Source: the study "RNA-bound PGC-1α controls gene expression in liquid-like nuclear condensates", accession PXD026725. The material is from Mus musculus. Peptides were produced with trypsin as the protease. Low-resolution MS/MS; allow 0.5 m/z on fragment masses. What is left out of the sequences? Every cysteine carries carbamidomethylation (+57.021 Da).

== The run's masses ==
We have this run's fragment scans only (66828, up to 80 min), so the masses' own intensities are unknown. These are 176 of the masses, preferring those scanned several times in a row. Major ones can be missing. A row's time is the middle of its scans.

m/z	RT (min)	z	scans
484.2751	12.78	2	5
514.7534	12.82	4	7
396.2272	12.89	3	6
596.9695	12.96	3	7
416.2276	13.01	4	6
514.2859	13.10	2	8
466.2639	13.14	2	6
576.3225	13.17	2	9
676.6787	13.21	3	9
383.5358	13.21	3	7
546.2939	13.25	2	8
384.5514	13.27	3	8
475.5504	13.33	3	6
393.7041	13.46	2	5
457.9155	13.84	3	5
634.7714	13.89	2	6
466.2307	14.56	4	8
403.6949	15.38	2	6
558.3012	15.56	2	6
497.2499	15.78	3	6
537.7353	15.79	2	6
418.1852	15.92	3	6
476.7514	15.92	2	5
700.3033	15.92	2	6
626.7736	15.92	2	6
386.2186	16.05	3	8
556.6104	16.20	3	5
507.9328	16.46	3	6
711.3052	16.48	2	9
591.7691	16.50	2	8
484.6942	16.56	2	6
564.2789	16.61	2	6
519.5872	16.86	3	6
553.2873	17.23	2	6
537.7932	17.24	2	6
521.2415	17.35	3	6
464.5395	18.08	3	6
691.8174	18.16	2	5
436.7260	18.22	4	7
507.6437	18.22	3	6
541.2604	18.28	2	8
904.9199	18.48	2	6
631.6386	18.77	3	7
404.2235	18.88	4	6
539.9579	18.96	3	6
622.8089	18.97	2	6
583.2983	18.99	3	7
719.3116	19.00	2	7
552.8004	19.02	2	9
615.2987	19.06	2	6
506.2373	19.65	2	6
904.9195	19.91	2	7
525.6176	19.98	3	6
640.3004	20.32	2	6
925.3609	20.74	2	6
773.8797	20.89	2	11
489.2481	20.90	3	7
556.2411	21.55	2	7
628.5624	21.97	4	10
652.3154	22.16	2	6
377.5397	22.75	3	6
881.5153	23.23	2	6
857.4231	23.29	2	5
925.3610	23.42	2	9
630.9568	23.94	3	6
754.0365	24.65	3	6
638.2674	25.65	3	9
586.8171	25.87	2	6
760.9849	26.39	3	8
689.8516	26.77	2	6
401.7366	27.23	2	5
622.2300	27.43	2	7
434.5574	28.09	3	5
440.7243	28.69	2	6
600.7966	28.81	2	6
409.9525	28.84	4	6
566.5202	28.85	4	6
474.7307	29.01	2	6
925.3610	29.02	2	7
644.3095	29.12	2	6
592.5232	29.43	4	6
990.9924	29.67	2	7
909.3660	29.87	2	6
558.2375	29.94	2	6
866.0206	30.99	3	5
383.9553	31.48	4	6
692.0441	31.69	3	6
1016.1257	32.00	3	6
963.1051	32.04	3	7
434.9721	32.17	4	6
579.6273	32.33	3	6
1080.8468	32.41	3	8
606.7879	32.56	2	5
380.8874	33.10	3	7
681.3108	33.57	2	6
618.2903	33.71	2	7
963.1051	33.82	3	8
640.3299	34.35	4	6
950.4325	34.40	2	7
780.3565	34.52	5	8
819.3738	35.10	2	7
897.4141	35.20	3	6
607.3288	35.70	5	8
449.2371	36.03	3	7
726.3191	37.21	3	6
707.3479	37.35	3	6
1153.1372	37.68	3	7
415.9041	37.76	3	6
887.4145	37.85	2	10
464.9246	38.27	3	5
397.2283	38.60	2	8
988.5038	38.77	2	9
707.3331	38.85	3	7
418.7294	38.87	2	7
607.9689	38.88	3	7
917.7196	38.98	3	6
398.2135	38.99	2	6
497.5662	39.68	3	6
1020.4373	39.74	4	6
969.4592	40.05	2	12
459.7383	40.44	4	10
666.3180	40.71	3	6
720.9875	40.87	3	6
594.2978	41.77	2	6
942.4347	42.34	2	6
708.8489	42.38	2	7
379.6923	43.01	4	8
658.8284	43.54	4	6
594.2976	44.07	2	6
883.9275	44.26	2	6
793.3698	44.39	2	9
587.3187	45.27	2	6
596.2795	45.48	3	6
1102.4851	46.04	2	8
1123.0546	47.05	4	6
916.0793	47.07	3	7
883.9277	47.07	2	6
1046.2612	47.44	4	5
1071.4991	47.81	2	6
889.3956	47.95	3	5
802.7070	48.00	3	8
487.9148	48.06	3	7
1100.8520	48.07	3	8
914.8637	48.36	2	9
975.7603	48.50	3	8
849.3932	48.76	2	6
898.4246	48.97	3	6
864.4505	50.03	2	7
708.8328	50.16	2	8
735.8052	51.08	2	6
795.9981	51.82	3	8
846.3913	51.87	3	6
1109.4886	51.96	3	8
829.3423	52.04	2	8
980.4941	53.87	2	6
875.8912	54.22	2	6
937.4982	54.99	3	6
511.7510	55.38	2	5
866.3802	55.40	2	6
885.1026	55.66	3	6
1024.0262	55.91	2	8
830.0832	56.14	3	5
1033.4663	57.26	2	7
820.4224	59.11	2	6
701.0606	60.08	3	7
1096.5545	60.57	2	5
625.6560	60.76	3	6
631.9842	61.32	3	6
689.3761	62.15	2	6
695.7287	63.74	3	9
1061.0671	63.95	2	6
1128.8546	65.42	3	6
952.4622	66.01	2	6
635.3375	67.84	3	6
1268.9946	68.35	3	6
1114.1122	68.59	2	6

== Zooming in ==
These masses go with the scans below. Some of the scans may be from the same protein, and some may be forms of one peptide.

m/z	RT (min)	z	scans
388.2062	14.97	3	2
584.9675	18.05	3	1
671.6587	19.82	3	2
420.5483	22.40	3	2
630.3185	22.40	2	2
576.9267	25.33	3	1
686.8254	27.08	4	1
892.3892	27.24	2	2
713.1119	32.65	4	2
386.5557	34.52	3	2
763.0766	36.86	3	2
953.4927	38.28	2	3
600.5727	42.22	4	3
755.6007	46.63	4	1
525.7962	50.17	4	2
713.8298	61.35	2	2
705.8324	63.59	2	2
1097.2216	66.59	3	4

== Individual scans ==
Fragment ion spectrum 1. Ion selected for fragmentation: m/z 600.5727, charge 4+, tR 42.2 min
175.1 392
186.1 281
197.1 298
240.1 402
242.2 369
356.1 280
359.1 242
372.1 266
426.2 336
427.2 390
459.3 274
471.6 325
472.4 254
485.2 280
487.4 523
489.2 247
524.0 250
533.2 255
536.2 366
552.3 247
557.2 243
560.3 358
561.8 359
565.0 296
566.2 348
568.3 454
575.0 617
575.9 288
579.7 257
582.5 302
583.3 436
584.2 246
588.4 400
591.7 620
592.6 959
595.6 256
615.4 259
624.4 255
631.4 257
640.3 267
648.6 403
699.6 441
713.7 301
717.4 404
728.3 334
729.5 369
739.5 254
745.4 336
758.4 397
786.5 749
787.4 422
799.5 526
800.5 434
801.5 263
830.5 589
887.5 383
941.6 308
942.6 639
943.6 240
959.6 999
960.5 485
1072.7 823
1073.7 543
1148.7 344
Fragment annotation:
- y1, 175.1
- y3, 359.1
- y4, 487.4
- y6, 699.6
- y7, 786.5
- y11, 1148.7
- y11(2+), 575.0
- y12(2+), 648.6
- b2, 242.2
- y7 iso1, 787.4
ID: KLDETSSGTGKFPAGHSVIQLAR - probable
Source protein: Chromobox protein homolog 8 (Cbx8, Q9QXV1)

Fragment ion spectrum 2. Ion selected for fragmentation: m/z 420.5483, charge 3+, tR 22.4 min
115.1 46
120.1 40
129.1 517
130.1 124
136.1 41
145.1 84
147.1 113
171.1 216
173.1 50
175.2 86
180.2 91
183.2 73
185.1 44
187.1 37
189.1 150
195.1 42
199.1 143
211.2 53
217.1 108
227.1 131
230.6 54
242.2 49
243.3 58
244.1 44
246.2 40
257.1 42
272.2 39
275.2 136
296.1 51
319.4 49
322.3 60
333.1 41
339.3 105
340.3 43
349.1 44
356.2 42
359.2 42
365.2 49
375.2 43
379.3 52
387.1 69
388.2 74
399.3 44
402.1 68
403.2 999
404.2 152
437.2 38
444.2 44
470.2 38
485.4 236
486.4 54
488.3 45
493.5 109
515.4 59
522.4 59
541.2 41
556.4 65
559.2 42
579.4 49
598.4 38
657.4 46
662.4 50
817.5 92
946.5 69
Fragment annotation:
- y1, 147.1
- y2, 275.2
- y4, 485.4
- y5, 556.4
- y6, 657.4
- y7, 817.5
- y8, 946.5
- y9(2+), 522.4
- b2, 217.1
- b9(2+), 493.5
- y1-H2O, 129.1
- b2-H2O, 199.1
- b3-H2O, 296.1
- a2, 189.1
- y4 iso1, 486.4
ID: TDPECTAPLKK - confident
Source protein: Cap-specific mRNA (nucleoside-2'-O-)-methyltransferase 1 (Cmtr1, Q9DBC3)

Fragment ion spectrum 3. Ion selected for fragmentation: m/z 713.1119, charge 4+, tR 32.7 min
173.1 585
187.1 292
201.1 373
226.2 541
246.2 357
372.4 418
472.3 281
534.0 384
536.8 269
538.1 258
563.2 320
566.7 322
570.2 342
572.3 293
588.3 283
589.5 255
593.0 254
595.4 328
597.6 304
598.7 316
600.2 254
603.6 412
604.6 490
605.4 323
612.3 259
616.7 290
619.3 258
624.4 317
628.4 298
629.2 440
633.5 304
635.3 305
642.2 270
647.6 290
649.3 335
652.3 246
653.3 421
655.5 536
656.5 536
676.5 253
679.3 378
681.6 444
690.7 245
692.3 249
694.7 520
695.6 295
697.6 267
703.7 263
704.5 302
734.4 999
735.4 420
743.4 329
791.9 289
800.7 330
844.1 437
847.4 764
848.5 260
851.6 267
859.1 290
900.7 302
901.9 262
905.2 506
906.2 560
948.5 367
Fragment annotation:
- y2, 246.2
- y7, 847.4
- y8, 948.5
- b2, 201.1
- b13(2+), 692.3
- b15(2+), 800.7
- b16(2+), 844.1
- y5-NH3, 588.3
- a2, 173.1
- b10(2+) or b15(3+), 534.0
- y7 iso1, 848.5
ID: SLLKKPDGVKESTESSNTTIEDEDVK - confident
Source protein: Calcium/calmodulin-dependent protein kinase type II subunit delta (Camk2d, Q6PHZ2)

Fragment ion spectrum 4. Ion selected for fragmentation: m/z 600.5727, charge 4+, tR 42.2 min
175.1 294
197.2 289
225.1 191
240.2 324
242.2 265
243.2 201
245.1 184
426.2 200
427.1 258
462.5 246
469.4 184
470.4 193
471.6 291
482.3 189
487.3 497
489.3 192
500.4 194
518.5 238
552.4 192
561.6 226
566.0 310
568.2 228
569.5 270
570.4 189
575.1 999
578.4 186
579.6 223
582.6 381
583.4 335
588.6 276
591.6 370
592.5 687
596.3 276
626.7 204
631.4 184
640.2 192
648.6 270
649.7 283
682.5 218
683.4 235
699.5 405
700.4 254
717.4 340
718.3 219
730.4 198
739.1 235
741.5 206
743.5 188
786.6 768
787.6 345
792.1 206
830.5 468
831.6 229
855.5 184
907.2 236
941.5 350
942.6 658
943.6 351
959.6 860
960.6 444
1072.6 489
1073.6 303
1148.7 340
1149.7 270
Same precursor as scan 1 and at about the same time. The peaks in common include that scan's b2, y1, y4, y6, y7, y11, y11(2+) and y12(2+).
Fragment annotation:
- y1, 175.1
- y4, 487.3
- y6, 699.5
- y7, 786.6
- y8(2+), 462.5
- y11, 1148.7
- y11(2+), 575.1
- y12(2+), 648.6
- y18(2+), 907.2
- b2, 242.2
- b12(2+), 626.7
- b15(2+), 739.1
- y6-NH3, 682.5
- precursor-H2O(4+), 596.3
- y7 iso1, 787.6
- y11 iso1, 1149.7
ID: KLDETSSGTGKFPAGHSVIQLAR - confident
Source protein: Chromobox protein homolog 8 (Cbx8, Q9QXV1)

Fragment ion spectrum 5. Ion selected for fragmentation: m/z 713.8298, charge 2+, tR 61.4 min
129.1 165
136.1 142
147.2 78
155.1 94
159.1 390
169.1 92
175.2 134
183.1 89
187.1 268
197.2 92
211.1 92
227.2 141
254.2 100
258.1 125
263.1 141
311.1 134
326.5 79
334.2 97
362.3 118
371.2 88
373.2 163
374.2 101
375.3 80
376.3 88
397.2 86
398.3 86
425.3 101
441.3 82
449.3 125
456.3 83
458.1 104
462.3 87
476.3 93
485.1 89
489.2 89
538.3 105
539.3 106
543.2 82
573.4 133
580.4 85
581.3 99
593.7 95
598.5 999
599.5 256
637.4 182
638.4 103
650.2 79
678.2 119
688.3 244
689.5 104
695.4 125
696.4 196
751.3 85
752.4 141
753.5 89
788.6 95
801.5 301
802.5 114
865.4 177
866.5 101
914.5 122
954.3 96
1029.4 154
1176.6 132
Fragment annotation:
- y1, 175.2
- y4, 580.4
- y5, 637.4
- y6, 752.4
- y7, 865.4
- b2, 187.1
- b3, 334.2
- b4, 449.3
- b2-H2O, 169.1
- a2, 159.1
- y6 iso1, 753.5
- y7 iso1, 866.5
ID: SVFDILDGEEM[Oxidation]R - confident
Source protein: Cap-specific mRNA (nucleoside-2'-O-)-methyltransferase 1 (Cmtr1, Q9DBC3)

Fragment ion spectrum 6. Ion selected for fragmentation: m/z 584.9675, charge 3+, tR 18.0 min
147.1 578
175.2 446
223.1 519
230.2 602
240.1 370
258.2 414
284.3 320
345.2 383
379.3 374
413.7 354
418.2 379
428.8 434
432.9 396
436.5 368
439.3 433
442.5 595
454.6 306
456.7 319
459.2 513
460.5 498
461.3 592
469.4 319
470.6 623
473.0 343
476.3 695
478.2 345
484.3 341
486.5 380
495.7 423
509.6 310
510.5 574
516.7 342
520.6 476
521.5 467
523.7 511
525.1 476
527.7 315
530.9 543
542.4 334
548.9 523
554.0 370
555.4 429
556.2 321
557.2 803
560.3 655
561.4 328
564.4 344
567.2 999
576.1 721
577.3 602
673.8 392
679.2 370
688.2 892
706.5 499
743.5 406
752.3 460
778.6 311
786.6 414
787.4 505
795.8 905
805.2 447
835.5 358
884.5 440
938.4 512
Fragment annotation:
- y1, 147.1
- y4, 476.3
- y6, 706.5
- y12(2+), 688.2
- y13(2+), 752.3
- b7, 835.5
- a2, 223.1
ID: YSQGRKDIVETSNQK - confident
Source protein: Cap-specific mRNA (nucleoside-2'-O-)-methyltransferase 1 (Cmtr1, Q9DBC3)

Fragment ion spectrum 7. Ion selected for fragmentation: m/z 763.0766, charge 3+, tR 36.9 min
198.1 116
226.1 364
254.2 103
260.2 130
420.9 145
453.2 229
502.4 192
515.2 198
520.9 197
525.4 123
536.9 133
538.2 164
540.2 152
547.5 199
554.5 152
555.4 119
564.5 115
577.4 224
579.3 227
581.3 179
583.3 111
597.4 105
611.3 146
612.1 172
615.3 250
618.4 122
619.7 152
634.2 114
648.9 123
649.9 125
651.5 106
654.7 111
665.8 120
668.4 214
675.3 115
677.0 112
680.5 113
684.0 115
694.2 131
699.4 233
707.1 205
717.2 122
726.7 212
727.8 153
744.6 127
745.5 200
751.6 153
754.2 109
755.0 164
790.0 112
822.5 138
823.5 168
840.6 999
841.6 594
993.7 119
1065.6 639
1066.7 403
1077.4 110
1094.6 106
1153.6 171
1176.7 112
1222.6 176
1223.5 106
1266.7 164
Fragment annotation:
- y2, 260.2
- y4, 502.4
- y5, 615.3
- y7, 840.6
- y7(2+), 420.9
- y9, 1065.6
- b3, 254.2
- b5, 453.2
- b6, 540.2
- b7, 611.3
- b8, 668.4
- b10, 822.5
- b13, 993.7
- b14, 1094.6
- b15, 1222.6
- b15(2+), 612.1
- y7-NH3, 823.5
- y10-NH3, 1176.7
- a3, 226.1
- y10(2+) or y5-H2O, 597.4
- b16-H2O(2+) or b8-NH3, 651.5
- y7 iso1, 841.6
- y9 iso1, 1066.7
- b15 iso1, 1223.5
ID: GPVKASAGPGGGGTQPQPQLNQLK - confident
Source protein: Probable ATP-dependent RNA helicase DDX6 (Ddx6, P54823)

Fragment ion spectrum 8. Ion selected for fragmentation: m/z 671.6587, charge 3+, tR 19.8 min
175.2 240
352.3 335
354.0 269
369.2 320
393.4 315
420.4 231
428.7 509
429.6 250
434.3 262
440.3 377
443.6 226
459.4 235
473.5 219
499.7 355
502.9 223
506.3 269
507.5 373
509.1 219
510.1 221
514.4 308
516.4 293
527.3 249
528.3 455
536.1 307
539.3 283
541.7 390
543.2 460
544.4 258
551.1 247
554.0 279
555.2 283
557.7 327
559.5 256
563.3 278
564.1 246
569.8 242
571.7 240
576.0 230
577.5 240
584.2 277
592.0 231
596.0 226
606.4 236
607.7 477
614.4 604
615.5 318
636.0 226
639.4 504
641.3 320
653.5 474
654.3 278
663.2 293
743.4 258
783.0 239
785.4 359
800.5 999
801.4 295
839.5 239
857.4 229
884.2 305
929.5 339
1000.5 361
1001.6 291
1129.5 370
Fragment annotation:
- y1, 175.2
- y3, 369.2
- y4, 440.3
- y5, 527.3
- y6, 614.4
- y7, 743.4
- y8, 800.5
- y9, 929.5
- y10, 1000.5
- y11, 1129.5
- b4, 528.3
- b6, 785.4
- b6(2+), 393.4
- b8(2+), 507.5
- b10(2+), 607.7
- b11(2+), 636.0
- y6 iso1, 615.5
- y8 iso1, 801.4
- y10 iso1, 1001.6
ID: KRDQEQVEAEGESSAPPR - confident
Source protein: DET1- and DDB1-associated protein 1 (Dda1, Q9D9Z5)

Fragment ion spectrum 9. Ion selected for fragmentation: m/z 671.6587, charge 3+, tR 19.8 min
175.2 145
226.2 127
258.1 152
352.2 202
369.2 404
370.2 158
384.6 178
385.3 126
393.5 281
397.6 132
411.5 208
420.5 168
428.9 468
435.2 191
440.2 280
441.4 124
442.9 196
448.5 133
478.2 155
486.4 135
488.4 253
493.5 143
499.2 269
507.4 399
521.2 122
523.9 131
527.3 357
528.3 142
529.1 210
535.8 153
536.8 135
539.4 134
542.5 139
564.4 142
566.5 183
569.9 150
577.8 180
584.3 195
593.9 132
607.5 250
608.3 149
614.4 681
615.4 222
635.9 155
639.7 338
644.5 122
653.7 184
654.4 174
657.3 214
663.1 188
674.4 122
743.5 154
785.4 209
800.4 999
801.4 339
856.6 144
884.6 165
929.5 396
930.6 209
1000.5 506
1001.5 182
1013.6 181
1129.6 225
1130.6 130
The same precursor as scan 8 and at about the same time. Recurring here: scan 8's y3, y4, y5, y6, y8, y9, y10 and y11.
Fragment annotation:
- y1, 175.2
- y3, 369.2
- y4, 440.2
- y5, 527.3
- y6, 614.4
- y8, 800.4
- y9, 929.5
- y10, 1000.5
- y11, 1129.6
- b5, 657.3
- b6, 785.4
- b7, 884.6
- b7(2+), 442.9
- b8, 1013.6
- b8(2+), 507.4
- b10(2+), 607.5
- b11(2+), 635.9
- y3-NH3, 352.2
- y14(2+) or y7, 743.5
- y6 iso1, 615.4
- y8 iso1, 801.4
- y9 iso1, 930.6
- y10 iso1, 1001.5
- y11 iso1, 1130.6
ID: KRDQEQVEAEGESSAPPR - confident
Source protein: DET1- and DDB1-associated protein 1 (Dda1, Q9D9Z5)

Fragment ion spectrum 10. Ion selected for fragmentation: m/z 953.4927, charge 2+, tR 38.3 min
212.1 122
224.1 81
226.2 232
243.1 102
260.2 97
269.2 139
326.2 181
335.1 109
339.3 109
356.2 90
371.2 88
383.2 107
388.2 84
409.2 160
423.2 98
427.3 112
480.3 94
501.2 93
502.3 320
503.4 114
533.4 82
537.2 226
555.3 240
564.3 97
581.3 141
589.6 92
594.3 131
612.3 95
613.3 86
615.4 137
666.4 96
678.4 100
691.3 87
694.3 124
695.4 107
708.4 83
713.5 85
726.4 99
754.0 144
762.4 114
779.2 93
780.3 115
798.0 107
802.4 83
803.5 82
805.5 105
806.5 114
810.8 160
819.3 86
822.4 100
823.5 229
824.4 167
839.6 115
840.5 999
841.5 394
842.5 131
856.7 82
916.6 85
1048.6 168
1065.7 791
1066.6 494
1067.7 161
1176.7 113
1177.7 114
Relative to scan 7, the neutral mass is about 381.24 Da lighter. The peaks in common include scan 7's y2, y4, y5, y7 and y9. Moved by the same mass: that scan's b13 to 612.3 (b9 here), b14 to 713.5 (b10 here).
Fragment annotation:
- y2, 260.2
- y3, 388.2
- y4, 502.3
- y5, 615.4
- y7, 840.5
- y9, 1065.7
- b8, 555.3
- b9, 612.3
- b10, 713.5
- y6-NH3, 726.4
- y10-NH3, 1176.7
- b3-H2O, 212.1
- b4-H2O, 269.2
- b6-H2O, 423.2
- b7-H2O, 480.3
- b8-H2O, 537.2
- b9-H2O, 594.3
- b11-H2O, 823.5
- a5, 356.2
- y9-NH3 or b13-H2O, 1048.6
- y4 iso1, 503.4
ID: ASAGPGGGGTQPQPQLNQLK - confident
Source protein: Probable ATP-dependent RNA helicase DDX6 (Ddx6, P54823)

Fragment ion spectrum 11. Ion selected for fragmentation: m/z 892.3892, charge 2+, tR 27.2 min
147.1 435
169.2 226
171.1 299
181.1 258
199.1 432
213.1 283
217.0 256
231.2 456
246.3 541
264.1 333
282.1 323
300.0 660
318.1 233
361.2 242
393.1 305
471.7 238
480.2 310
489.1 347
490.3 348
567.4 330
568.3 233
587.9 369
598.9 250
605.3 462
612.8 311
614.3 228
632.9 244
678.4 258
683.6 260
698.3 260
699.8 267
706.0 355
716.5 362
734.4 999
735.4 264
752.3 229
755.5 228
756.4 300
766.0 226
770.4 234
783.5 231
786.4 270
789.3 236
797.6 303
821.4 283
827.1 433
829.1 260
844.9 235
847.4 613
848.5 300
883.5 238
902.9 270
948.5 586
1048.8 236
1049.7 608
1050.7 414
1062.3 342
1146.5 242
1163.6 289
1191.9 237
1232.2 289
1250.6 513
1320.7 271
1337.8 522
Relative to scan 3, this peptide measures about 1065.65 Da lighter. Recurring here: that scan's y2, y7 and y8.
Fragment annotation:
- y1, 147.1
- y2, 246.3
- y3, 361.2
- y4, 490.3
- y5, 605.3
- y6, 734.4
- y7, 847.4
- y8, 948.5
- y9, 1049.7
- y10, 1163.6
- y11, 1250.6
- y12, 1337.8
- b2, 217.0
- b3, 318.1
- b7, 735.4
- y10-NH3, 1146.5
- y12-NH3, 1320.7
- b2-H2O, 199.1
- precursor-H2O(2+), 883.5
- y7 iso1, 848.5
- y9 iso1, 1050.7
ID: ESTESSNTTIEDEDVK - confident
Source protein: Calcium/calmodulin-dependent protein kinase type II subunit delta (Camk2d, Q6PHZ2)

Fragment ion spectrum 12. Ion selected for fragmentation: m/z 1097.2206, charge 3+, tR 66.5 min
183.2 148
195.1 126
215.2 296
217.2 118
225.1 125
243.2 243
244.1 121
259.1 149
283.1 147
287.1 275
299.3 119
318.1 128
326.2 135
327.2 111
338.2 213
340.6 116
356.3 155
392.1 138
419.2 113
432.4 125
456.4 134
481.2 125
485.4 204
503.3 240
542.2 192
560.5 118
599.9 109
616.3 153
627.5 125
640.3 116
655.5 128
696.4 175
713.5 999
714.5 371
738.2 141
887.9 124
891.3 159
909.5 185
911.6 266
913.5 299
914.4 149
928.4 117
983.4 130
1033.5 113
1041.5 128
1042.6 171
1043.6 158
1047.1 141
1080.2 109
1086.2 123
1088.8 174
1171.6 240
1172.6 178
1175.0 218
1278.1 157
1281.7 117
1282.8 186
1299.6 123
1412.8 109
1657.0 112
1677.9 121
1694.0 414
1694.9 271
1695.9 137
Fragment annotation:
- y4, 432.4
- y6, 616.3
- y7, 713.5
- y9, 913.5
- y10, 1042.6
- y13, 1412.8
- y16, 1694.0
- y17(2+), 911.6
- b2, 243.2
- b3, 356.3
- b5, 560.5
- b15(2+), 891.3
- y12-H2O, 1281.7
- y20-H2O(2+), 1088.8
- b2-H2O, 225.1
- b3-H2O, 338.2
- b5-H2O, 542.2
- a2 or y2-NH3, 215.2
- y5-H2O or b4-H2O, 485.4
- y5 or b4, 503.3
- y11 or y21(2+), 1171.6
- y7 iso1, 714.5
- y9 iso1, 914.4
- y16 iso1, 1694.9
ID: ELLM[Oxidation]GIFEM[Oxidation]GWEKPSPIQEESIPIALSGR - confident
Source protein: Probable ATP-dependent RNA helicase DDX6 (Ddx6, P54823)

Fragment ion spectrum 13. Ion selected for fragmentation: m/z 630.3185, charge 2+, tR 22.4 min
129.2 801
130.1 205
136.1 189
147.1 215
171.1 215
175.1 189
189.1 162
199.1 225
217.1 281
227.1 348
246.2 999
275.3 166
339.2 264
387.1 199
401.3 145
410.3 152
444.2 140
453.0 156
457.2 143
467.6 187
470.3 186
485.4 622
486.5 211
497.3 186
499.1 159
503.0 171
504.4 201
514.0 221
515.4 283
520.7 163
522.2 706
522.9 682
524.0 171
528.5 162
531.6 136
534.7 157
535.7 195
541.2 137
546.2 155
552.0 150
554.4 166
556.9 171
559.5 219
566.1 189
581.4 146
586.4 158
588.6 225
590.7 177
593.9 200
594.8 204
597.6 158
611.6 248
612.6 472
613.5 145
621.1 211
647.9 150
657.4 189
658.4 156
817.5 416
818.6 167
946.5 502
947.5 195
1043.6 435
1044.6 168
Same neutral mass as scan 2, at another charge and at about the same time. The peaks in common include that scan's b2, y1, y2, y4, y6, y7, y8 and y9(2+).
Fragment annotation:
- y1, 147.1
- y2, 275.3
- y4, 485.4
- y6, 657.4
- y7, 817.5
- y8, 946.5
- y9, 1043.6
- y9(2+), 522.2
- b2, 217.1
- y1-H2O, 129.2
- b2-H2O, 199.1
- a2, 189.1
- y4 iso1, 486.5
- y7 iso1, 818.6
- y8 iso1, 947.5
- y9 iso1, 1044.6
ID: TDPECTAPLKK - confident
Source protein: Cap-specific mRNA (nucleoside-2'-O-)-methyltransferase 1 (Cmtr1, Q9DBC3)

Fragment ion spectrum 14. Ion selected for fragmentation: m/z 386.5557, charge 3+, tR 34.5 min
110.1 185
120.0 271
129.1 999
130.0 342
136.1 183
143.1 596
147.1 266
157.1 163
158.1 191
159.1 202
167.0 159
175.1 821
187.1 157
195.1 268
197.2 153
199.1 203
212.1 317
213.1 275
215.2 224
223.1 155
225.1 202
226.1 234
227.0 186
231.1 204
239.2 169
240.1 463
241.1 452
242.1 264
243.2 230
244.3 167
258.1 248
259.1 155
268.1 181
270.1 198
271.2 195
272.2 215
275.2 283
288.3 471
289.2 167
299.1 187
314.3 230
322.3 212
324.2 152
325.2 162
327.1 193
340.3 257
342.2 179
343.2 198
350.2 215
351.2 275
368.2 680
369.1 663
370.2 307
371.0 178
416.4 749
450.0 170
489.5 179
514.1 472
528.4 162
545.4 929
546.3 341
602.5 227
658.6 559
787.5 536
Fragment annotation:
- y1, 175.1
- y2, 288.3
- y3, 416.4
- b6(2+), 322.3
- y1-H2O, 157.1
- y1-NH3, 158.1
- b3-H2O, 340.3
- a2, 231.1
ID: EEVGVEVKLR - probable; or IQEELEKLR - unlikely
The evidence is split between these peptides.
Source protein: F-box only protein 21 (Fbxo21, Q8VDH1)

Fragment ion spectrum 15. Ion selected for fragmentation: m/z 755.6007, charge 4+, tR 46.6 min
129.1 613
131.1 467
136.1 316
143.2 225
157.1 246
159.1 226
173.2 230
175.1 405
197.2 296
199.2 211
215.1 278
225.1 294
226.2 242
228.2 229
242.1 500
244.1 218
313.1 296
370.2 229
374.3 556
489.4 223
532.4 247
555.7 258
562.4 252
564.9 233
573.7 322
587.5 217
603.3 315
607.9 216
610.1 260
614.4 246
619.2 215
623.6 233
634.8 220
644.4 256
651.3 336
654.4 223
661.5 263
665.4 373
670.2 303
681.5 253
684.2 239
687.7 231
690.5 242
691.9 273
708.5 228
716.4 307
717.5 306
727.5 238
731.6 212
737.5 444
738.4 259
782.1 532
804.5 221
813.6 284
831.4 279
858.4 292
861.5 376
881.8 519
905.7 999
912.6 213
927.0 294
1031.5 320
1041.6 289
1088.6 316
Fragment annotation: no ion series assigned
ID: unidentified

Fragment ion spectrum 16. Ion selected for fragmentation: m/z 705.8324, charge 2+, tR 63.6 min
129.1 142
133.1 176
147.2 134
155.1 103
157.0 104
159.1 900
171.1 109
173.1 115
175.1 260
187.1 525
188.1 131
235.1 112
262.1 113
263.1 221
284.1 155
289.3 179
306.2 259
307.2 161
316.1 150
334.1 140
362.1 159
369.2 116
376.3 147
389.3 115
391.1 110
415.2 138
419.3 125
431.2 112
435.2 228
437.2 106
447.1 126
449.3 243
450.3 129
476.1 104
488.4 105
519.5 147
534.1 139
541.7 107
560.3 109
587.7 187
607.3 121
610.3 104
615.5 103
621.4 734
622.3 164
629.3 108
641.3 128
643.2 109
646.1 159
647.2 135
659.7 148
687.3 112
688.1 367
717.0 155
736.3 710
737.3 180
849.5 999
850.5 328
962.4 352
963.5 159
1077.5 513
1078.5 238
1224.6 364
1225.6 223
Compared with scan 5, this peptide measures about 15.99 Da lighter. Shared peaks include scan 5's b2, b3, b4 and y1. Shifted by that mass: that scan's y5 to 621.4, y6 to 736.3, y7 to 849.5.
Fragment annotation:
- y1, 175.1
- y3, 435.2
- y5, 621.4
- y6, 736.3
- y7, 849.5
- y8, 962.4
- y9, 1077.5
- y10, 1224.6
- b2, 187.1
- b3, 334.1
- b4, 449.3
- y1-H2O, 157.0
- b3-H2O, 316.1
- b4-H2O, 431.2
- a2, 159.1
- y2 or a3, 306.2
- y5 iso1, 622.3
- y6 iso1, 737.3
- y7 iso1, 850.5
- y8 iso1, 963.5
- y9 iso1, 1078.5
- y10 iso1, 1225.6
ID: SVFDILDGEEMR - confident
Source protein: Cap-specific mRNA (nucleoside-2'-O-)-methyltransferase 1 (Cmtr1, Q9DBC3)

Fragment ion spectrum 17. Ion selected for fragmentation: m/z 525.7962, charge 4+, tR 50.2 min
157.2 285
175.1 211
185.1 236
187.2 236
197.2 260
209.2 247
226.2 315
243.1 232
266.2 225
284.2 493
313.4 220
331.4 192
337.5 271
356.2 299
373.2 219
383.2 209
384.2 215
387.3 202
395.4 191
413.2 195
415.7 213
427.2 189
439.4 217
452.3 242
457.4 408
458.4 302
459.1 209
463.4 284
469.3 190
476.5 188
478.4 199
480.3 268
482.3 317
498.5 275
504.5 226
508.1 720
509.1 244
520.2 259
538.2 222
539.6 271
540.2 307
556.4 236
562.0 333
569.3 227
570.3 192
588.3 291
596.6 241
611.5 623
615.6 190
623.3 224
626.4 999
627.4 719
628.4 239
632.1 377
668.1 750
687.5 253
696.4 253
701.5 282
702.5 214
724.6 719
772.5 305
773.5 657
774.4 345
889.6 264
Fragment annotation:
- y2, 284.2
- y3, 383.2
- y5, 569.3
- y6, 626.4
- y7, 773.5
- y7(2+), 387.3
- y12(2+), 615.6
- b3, 356.2
- b4, 457.4
- b5, 556.4
- b7, 724.6
- y2-H2O, 266.2
- b2-NH3, 226.2
- b4-H2O, 439.4
- y7 iso1, 774.4
ID: NKLTVAPFKGGTLFGGEVHK - confident
Source protein: Lamina-associated polypeptide 2, isoforms alpha/zeta (Tmpo, Q61033)

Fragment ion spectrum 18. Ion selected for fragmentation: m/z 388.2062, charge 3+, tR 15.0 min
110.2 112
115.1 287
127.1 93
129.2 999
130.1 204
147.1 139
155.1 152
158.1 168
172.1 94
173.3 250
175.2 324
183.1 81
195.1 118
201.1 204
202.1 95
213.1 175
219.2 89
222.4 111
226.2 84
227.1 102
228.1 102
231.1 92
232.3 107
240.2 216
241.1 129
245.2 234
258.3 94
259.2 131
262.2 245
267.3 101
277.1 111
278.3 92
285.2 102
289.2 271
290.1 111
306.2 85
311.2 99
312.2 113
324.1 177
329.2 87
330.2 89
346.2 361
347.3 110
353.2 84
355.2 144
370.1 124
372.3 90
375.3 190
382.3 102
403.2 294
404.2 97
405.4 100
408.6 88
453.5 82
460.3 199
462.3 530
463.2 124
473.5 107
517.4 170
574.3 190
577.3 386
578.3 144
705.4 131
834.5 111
Fragment annotation: no ion series assigned
ID: no reliable match

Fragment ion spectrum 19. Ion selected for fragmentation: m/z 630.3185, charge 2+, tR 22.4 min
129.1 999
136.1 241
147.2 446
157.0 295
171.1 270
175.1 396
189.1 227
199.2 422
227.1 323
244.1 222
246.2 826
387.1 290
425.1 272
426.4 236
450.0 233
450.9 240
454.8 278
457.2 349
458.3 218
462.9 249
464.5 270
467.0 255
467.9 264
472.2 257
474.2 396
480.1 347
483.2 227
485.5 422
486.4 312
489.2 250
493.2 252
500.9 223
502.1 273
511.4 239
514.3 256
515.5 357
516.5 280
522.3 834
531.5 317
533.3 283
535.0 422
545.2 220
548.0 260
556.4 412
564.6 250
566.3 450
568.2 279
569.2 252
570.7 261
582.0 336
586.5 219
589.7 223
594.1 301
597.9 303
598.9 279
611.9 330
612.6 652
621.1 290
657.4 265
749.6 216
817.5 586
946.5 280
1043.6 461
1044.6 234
Same precursor as scan 13 and at about the same time. Recurring here: that scan's y1, y4, y6, y7, y8, y9 and y9(2+).
Fragment annotation:
- y1, 147.2
- y4, 485.5
- y5, 556.4
- y6, 657.4
- y7, 817.5
- y8, 946.5
- y8(2+), 474.2
- y9, 1043.6
- y9(2+), 522.3
- y1-H2O, 129.1
- b2-H2O, 199.2
- b4-H2O, 425.1
- a2, 189.1
- y9 iso1, 1044.6
ID: TDPECTAPLKK - confident
Source protein: Cap-specific mRNA (nucleoside-2'-O-)-methyltransferase 1 (Cmtr1, Q9DBC3)

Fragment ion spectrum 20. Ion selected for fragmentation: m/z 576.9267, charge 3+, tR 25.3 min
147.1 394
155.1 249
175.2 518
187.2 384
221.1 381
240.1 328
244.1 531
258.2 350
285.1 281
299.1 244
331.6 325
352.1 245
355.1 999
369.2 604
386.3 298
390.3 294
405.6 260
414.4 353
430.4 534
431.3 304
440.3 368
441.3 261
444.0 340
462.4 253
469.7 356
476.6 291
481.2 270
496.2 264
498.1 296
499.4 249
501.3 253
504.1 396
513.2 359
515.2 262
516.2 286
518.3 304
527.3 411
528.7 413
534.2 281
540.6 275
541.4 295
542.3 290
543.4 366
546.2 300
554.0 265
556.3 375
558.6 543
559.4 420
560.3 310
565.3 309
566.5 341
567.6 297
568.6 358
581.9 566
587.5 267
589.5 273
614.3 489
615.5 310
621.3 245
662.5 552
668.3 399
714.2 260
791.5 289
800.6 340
Relative to scan 8, this peptide measures about 284.20 Da lighter. Recurring here: scan 8's y1, y3, y4, y5 and y6. Shifted by that mass: that scan's b4 to 244.1 (b2 here).
Fragment annotation:
- y1, 175.2
- y3, 369.2
- y4, 440.3
- y5, 527.3
- y6, 614.3
- y11(2+), 565.3
- b2, 244.1
- b10(2+), 558.6
ID: DQEQVEAEGESSAPPR - confident
Source protein: DET1- and DDB1-associated protein 1 (Dda1, Q9D9Z5)

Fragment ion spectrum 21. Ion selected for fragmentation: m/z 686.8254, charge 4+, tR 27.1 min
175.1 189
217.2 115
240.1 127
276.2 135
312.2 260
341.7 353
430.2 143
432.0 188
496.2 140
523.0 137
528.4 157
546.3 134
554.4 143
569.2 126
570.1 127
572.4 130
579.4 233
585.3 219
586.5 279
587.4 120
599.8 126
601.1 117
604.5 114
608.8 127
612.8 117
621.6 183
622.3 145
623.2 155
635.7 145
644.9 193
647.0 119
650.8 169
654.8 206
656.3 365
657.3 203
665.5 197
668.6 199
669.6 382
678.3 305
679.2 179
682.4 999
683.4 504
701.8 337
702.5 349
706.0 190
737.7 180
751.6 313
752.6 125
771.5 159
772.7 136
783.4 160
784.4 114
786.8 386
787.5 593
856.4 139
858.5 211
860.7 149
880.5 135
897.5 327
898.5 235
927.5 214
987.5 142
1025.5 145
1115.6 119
Fragment annotation:
- y1, 175.1
- y2, 312.2
- y4, 528.4
- y5, 585.3
- y6, 682.4
- y6(2+), 341.7
- y7, 783.4
- y8, 897.5
- y9, 1025.5
- b14(2+), 701.8
- b15(2+), 751.6
- b16(2+), 786.8
- b17(2+), 860.7
- y8-NH3, 880.5
- b13(2+) or y11(2+), 622.3
- y6 iso1, 683.4
- y8 iso1, 898.5
ID: LSEKPARGGDSGSCVAFQNTPGSEHR - confident
Source protein: Lamina-associated polypeptide 2, isoforms alpha/zeta (Tmpo, Q61033)

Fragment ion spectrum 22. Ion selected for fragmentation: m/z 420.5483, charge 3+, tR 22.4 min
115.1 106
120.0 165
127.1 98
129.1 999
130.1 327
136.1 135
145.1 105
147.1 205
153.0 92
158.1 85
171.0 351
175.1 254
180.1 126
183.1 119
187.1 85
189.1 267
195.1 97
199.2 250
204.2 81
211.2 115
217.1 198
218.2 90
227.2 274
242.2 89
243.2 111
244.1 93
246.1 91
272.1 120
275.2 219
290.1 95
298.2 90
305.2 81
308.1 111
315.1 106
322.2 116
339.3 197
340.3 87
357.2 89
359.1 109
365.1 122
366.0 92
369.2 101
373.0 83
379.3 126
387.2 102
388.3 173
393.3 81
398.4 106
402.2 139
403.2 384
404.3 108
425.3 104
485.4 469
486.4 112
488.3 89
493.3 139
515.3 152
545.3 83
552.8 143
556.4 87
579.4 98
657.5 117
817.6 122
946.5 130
Same precursor as scan 2 and at about the same time. Shared peaks include scan 2's b9(2+), y1, y2, y4, y5, y6, y7 and y8.
Fragment annotation:
- y1, 147.1
- y2, 275.2
- y3, 388.3
- y4, 485.4
- y5, 556.4
- y6, 657.5
- y7, 817.6
- y8, 946.5
- b2, 217.1
- b9(2+), 493.3
- y1-H2O, 129.1
- b7-H2O(2+), 379.3
- a2, 189.1
- y4 iso1, 486.4
ID: TDPECTAPLKK - confident
Source protein: Cap-specific mRNA (nucleoside-2'-O-)-methyltransferase 1 (Cmtr1, Q9DBC3)

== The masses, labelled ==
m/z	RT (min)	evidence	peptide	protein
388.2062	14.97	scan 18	unlabelled	-
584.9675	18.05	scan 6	YSQGRKDIVETSNQK	Cmtr1
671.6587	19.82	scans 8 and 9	KRDQEQVEAEGESSAPPR	Dda1
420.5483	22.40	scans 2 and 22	TDPECTAPLKK	Cmtr1
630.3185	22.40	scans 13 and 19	TDPECTAPLKK	Cmtr1
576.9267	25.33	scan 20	DQEQVEAEGESSAPPR	Dda1
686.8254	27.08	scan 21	LSEKPARGGDSGSCVAFQNTPGSEHR	Tmpo
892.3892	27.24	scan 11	ESTESSNTTIEDEDVK	Camk2d
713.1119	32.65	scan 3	SLLKKPDGVKESTESSNTTIEDEDVK	Camk2d
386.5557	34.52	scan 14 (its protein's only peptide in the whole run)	EEVGVEVKLR	Fbxo21 (rests on one peptide)
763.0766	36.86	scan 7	GPVKASAGPGGGGTQPQPQLNQLK	Ddx6
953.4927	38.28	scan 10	ASAGPGGGGTQPQPQLNQLK	Ddx6
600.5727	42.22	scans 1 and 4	KLDETSSGTGKFPAGHSVIQLAR	Cbx8
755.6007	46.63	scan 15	unlabelled	-
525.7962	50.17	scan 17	NKLTVAPFKGGTLFGGEVHK	Tmpo
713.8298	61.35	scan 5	SVFDILDGEEM[Oxidation]R	Cmtr1
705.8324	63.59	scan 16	SVFDILDGEEMR	Cmtr1
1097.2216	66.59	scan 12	ELLM[Oxidation]GIFEM[Oxidation]GWEKPSPIQEESIPIALSGR	Ddx6

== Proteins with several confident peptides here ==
- Scans 2, 5, 6, 13, 16, 19 and 22: 3 peptides of Cap-specific mRNA (nucleoside-2'-O-)-methyltransferase 1 (Cmtr1, Q9DBC3). These scans cover residues 5-15, 108-122 and 203-214 of its 837 residues.
- Scans 3 and 11: 2 peptides of Calcium/calmodulin-dependent protein kinase type II subunit delta (Camk2d, Q6PHZ2). These scans cover residues 319-344 of its 499 residues.
- Scans 7, 10 and 12: 3 peptides of Probable ATP-dependent RNA helicase DDX6 (Ddx6, P54823). These scans cover residues 23-46 and 106-134 of its 483 residues.
- Scans 8, 9 and 20: 2 peptides of DET1- and DDB1-associated protein 1 (Dda1, Q9D9Z5). These scans cover residues 71-88 of its 102 residues.
- Scans 17 and 21: 2 peptides of Lamina-associated polypeptide 2, isoforms alpha/zeta (Tmpo, Q61033). These scans cover residues 430-455 and 665-684 of its 693 residues.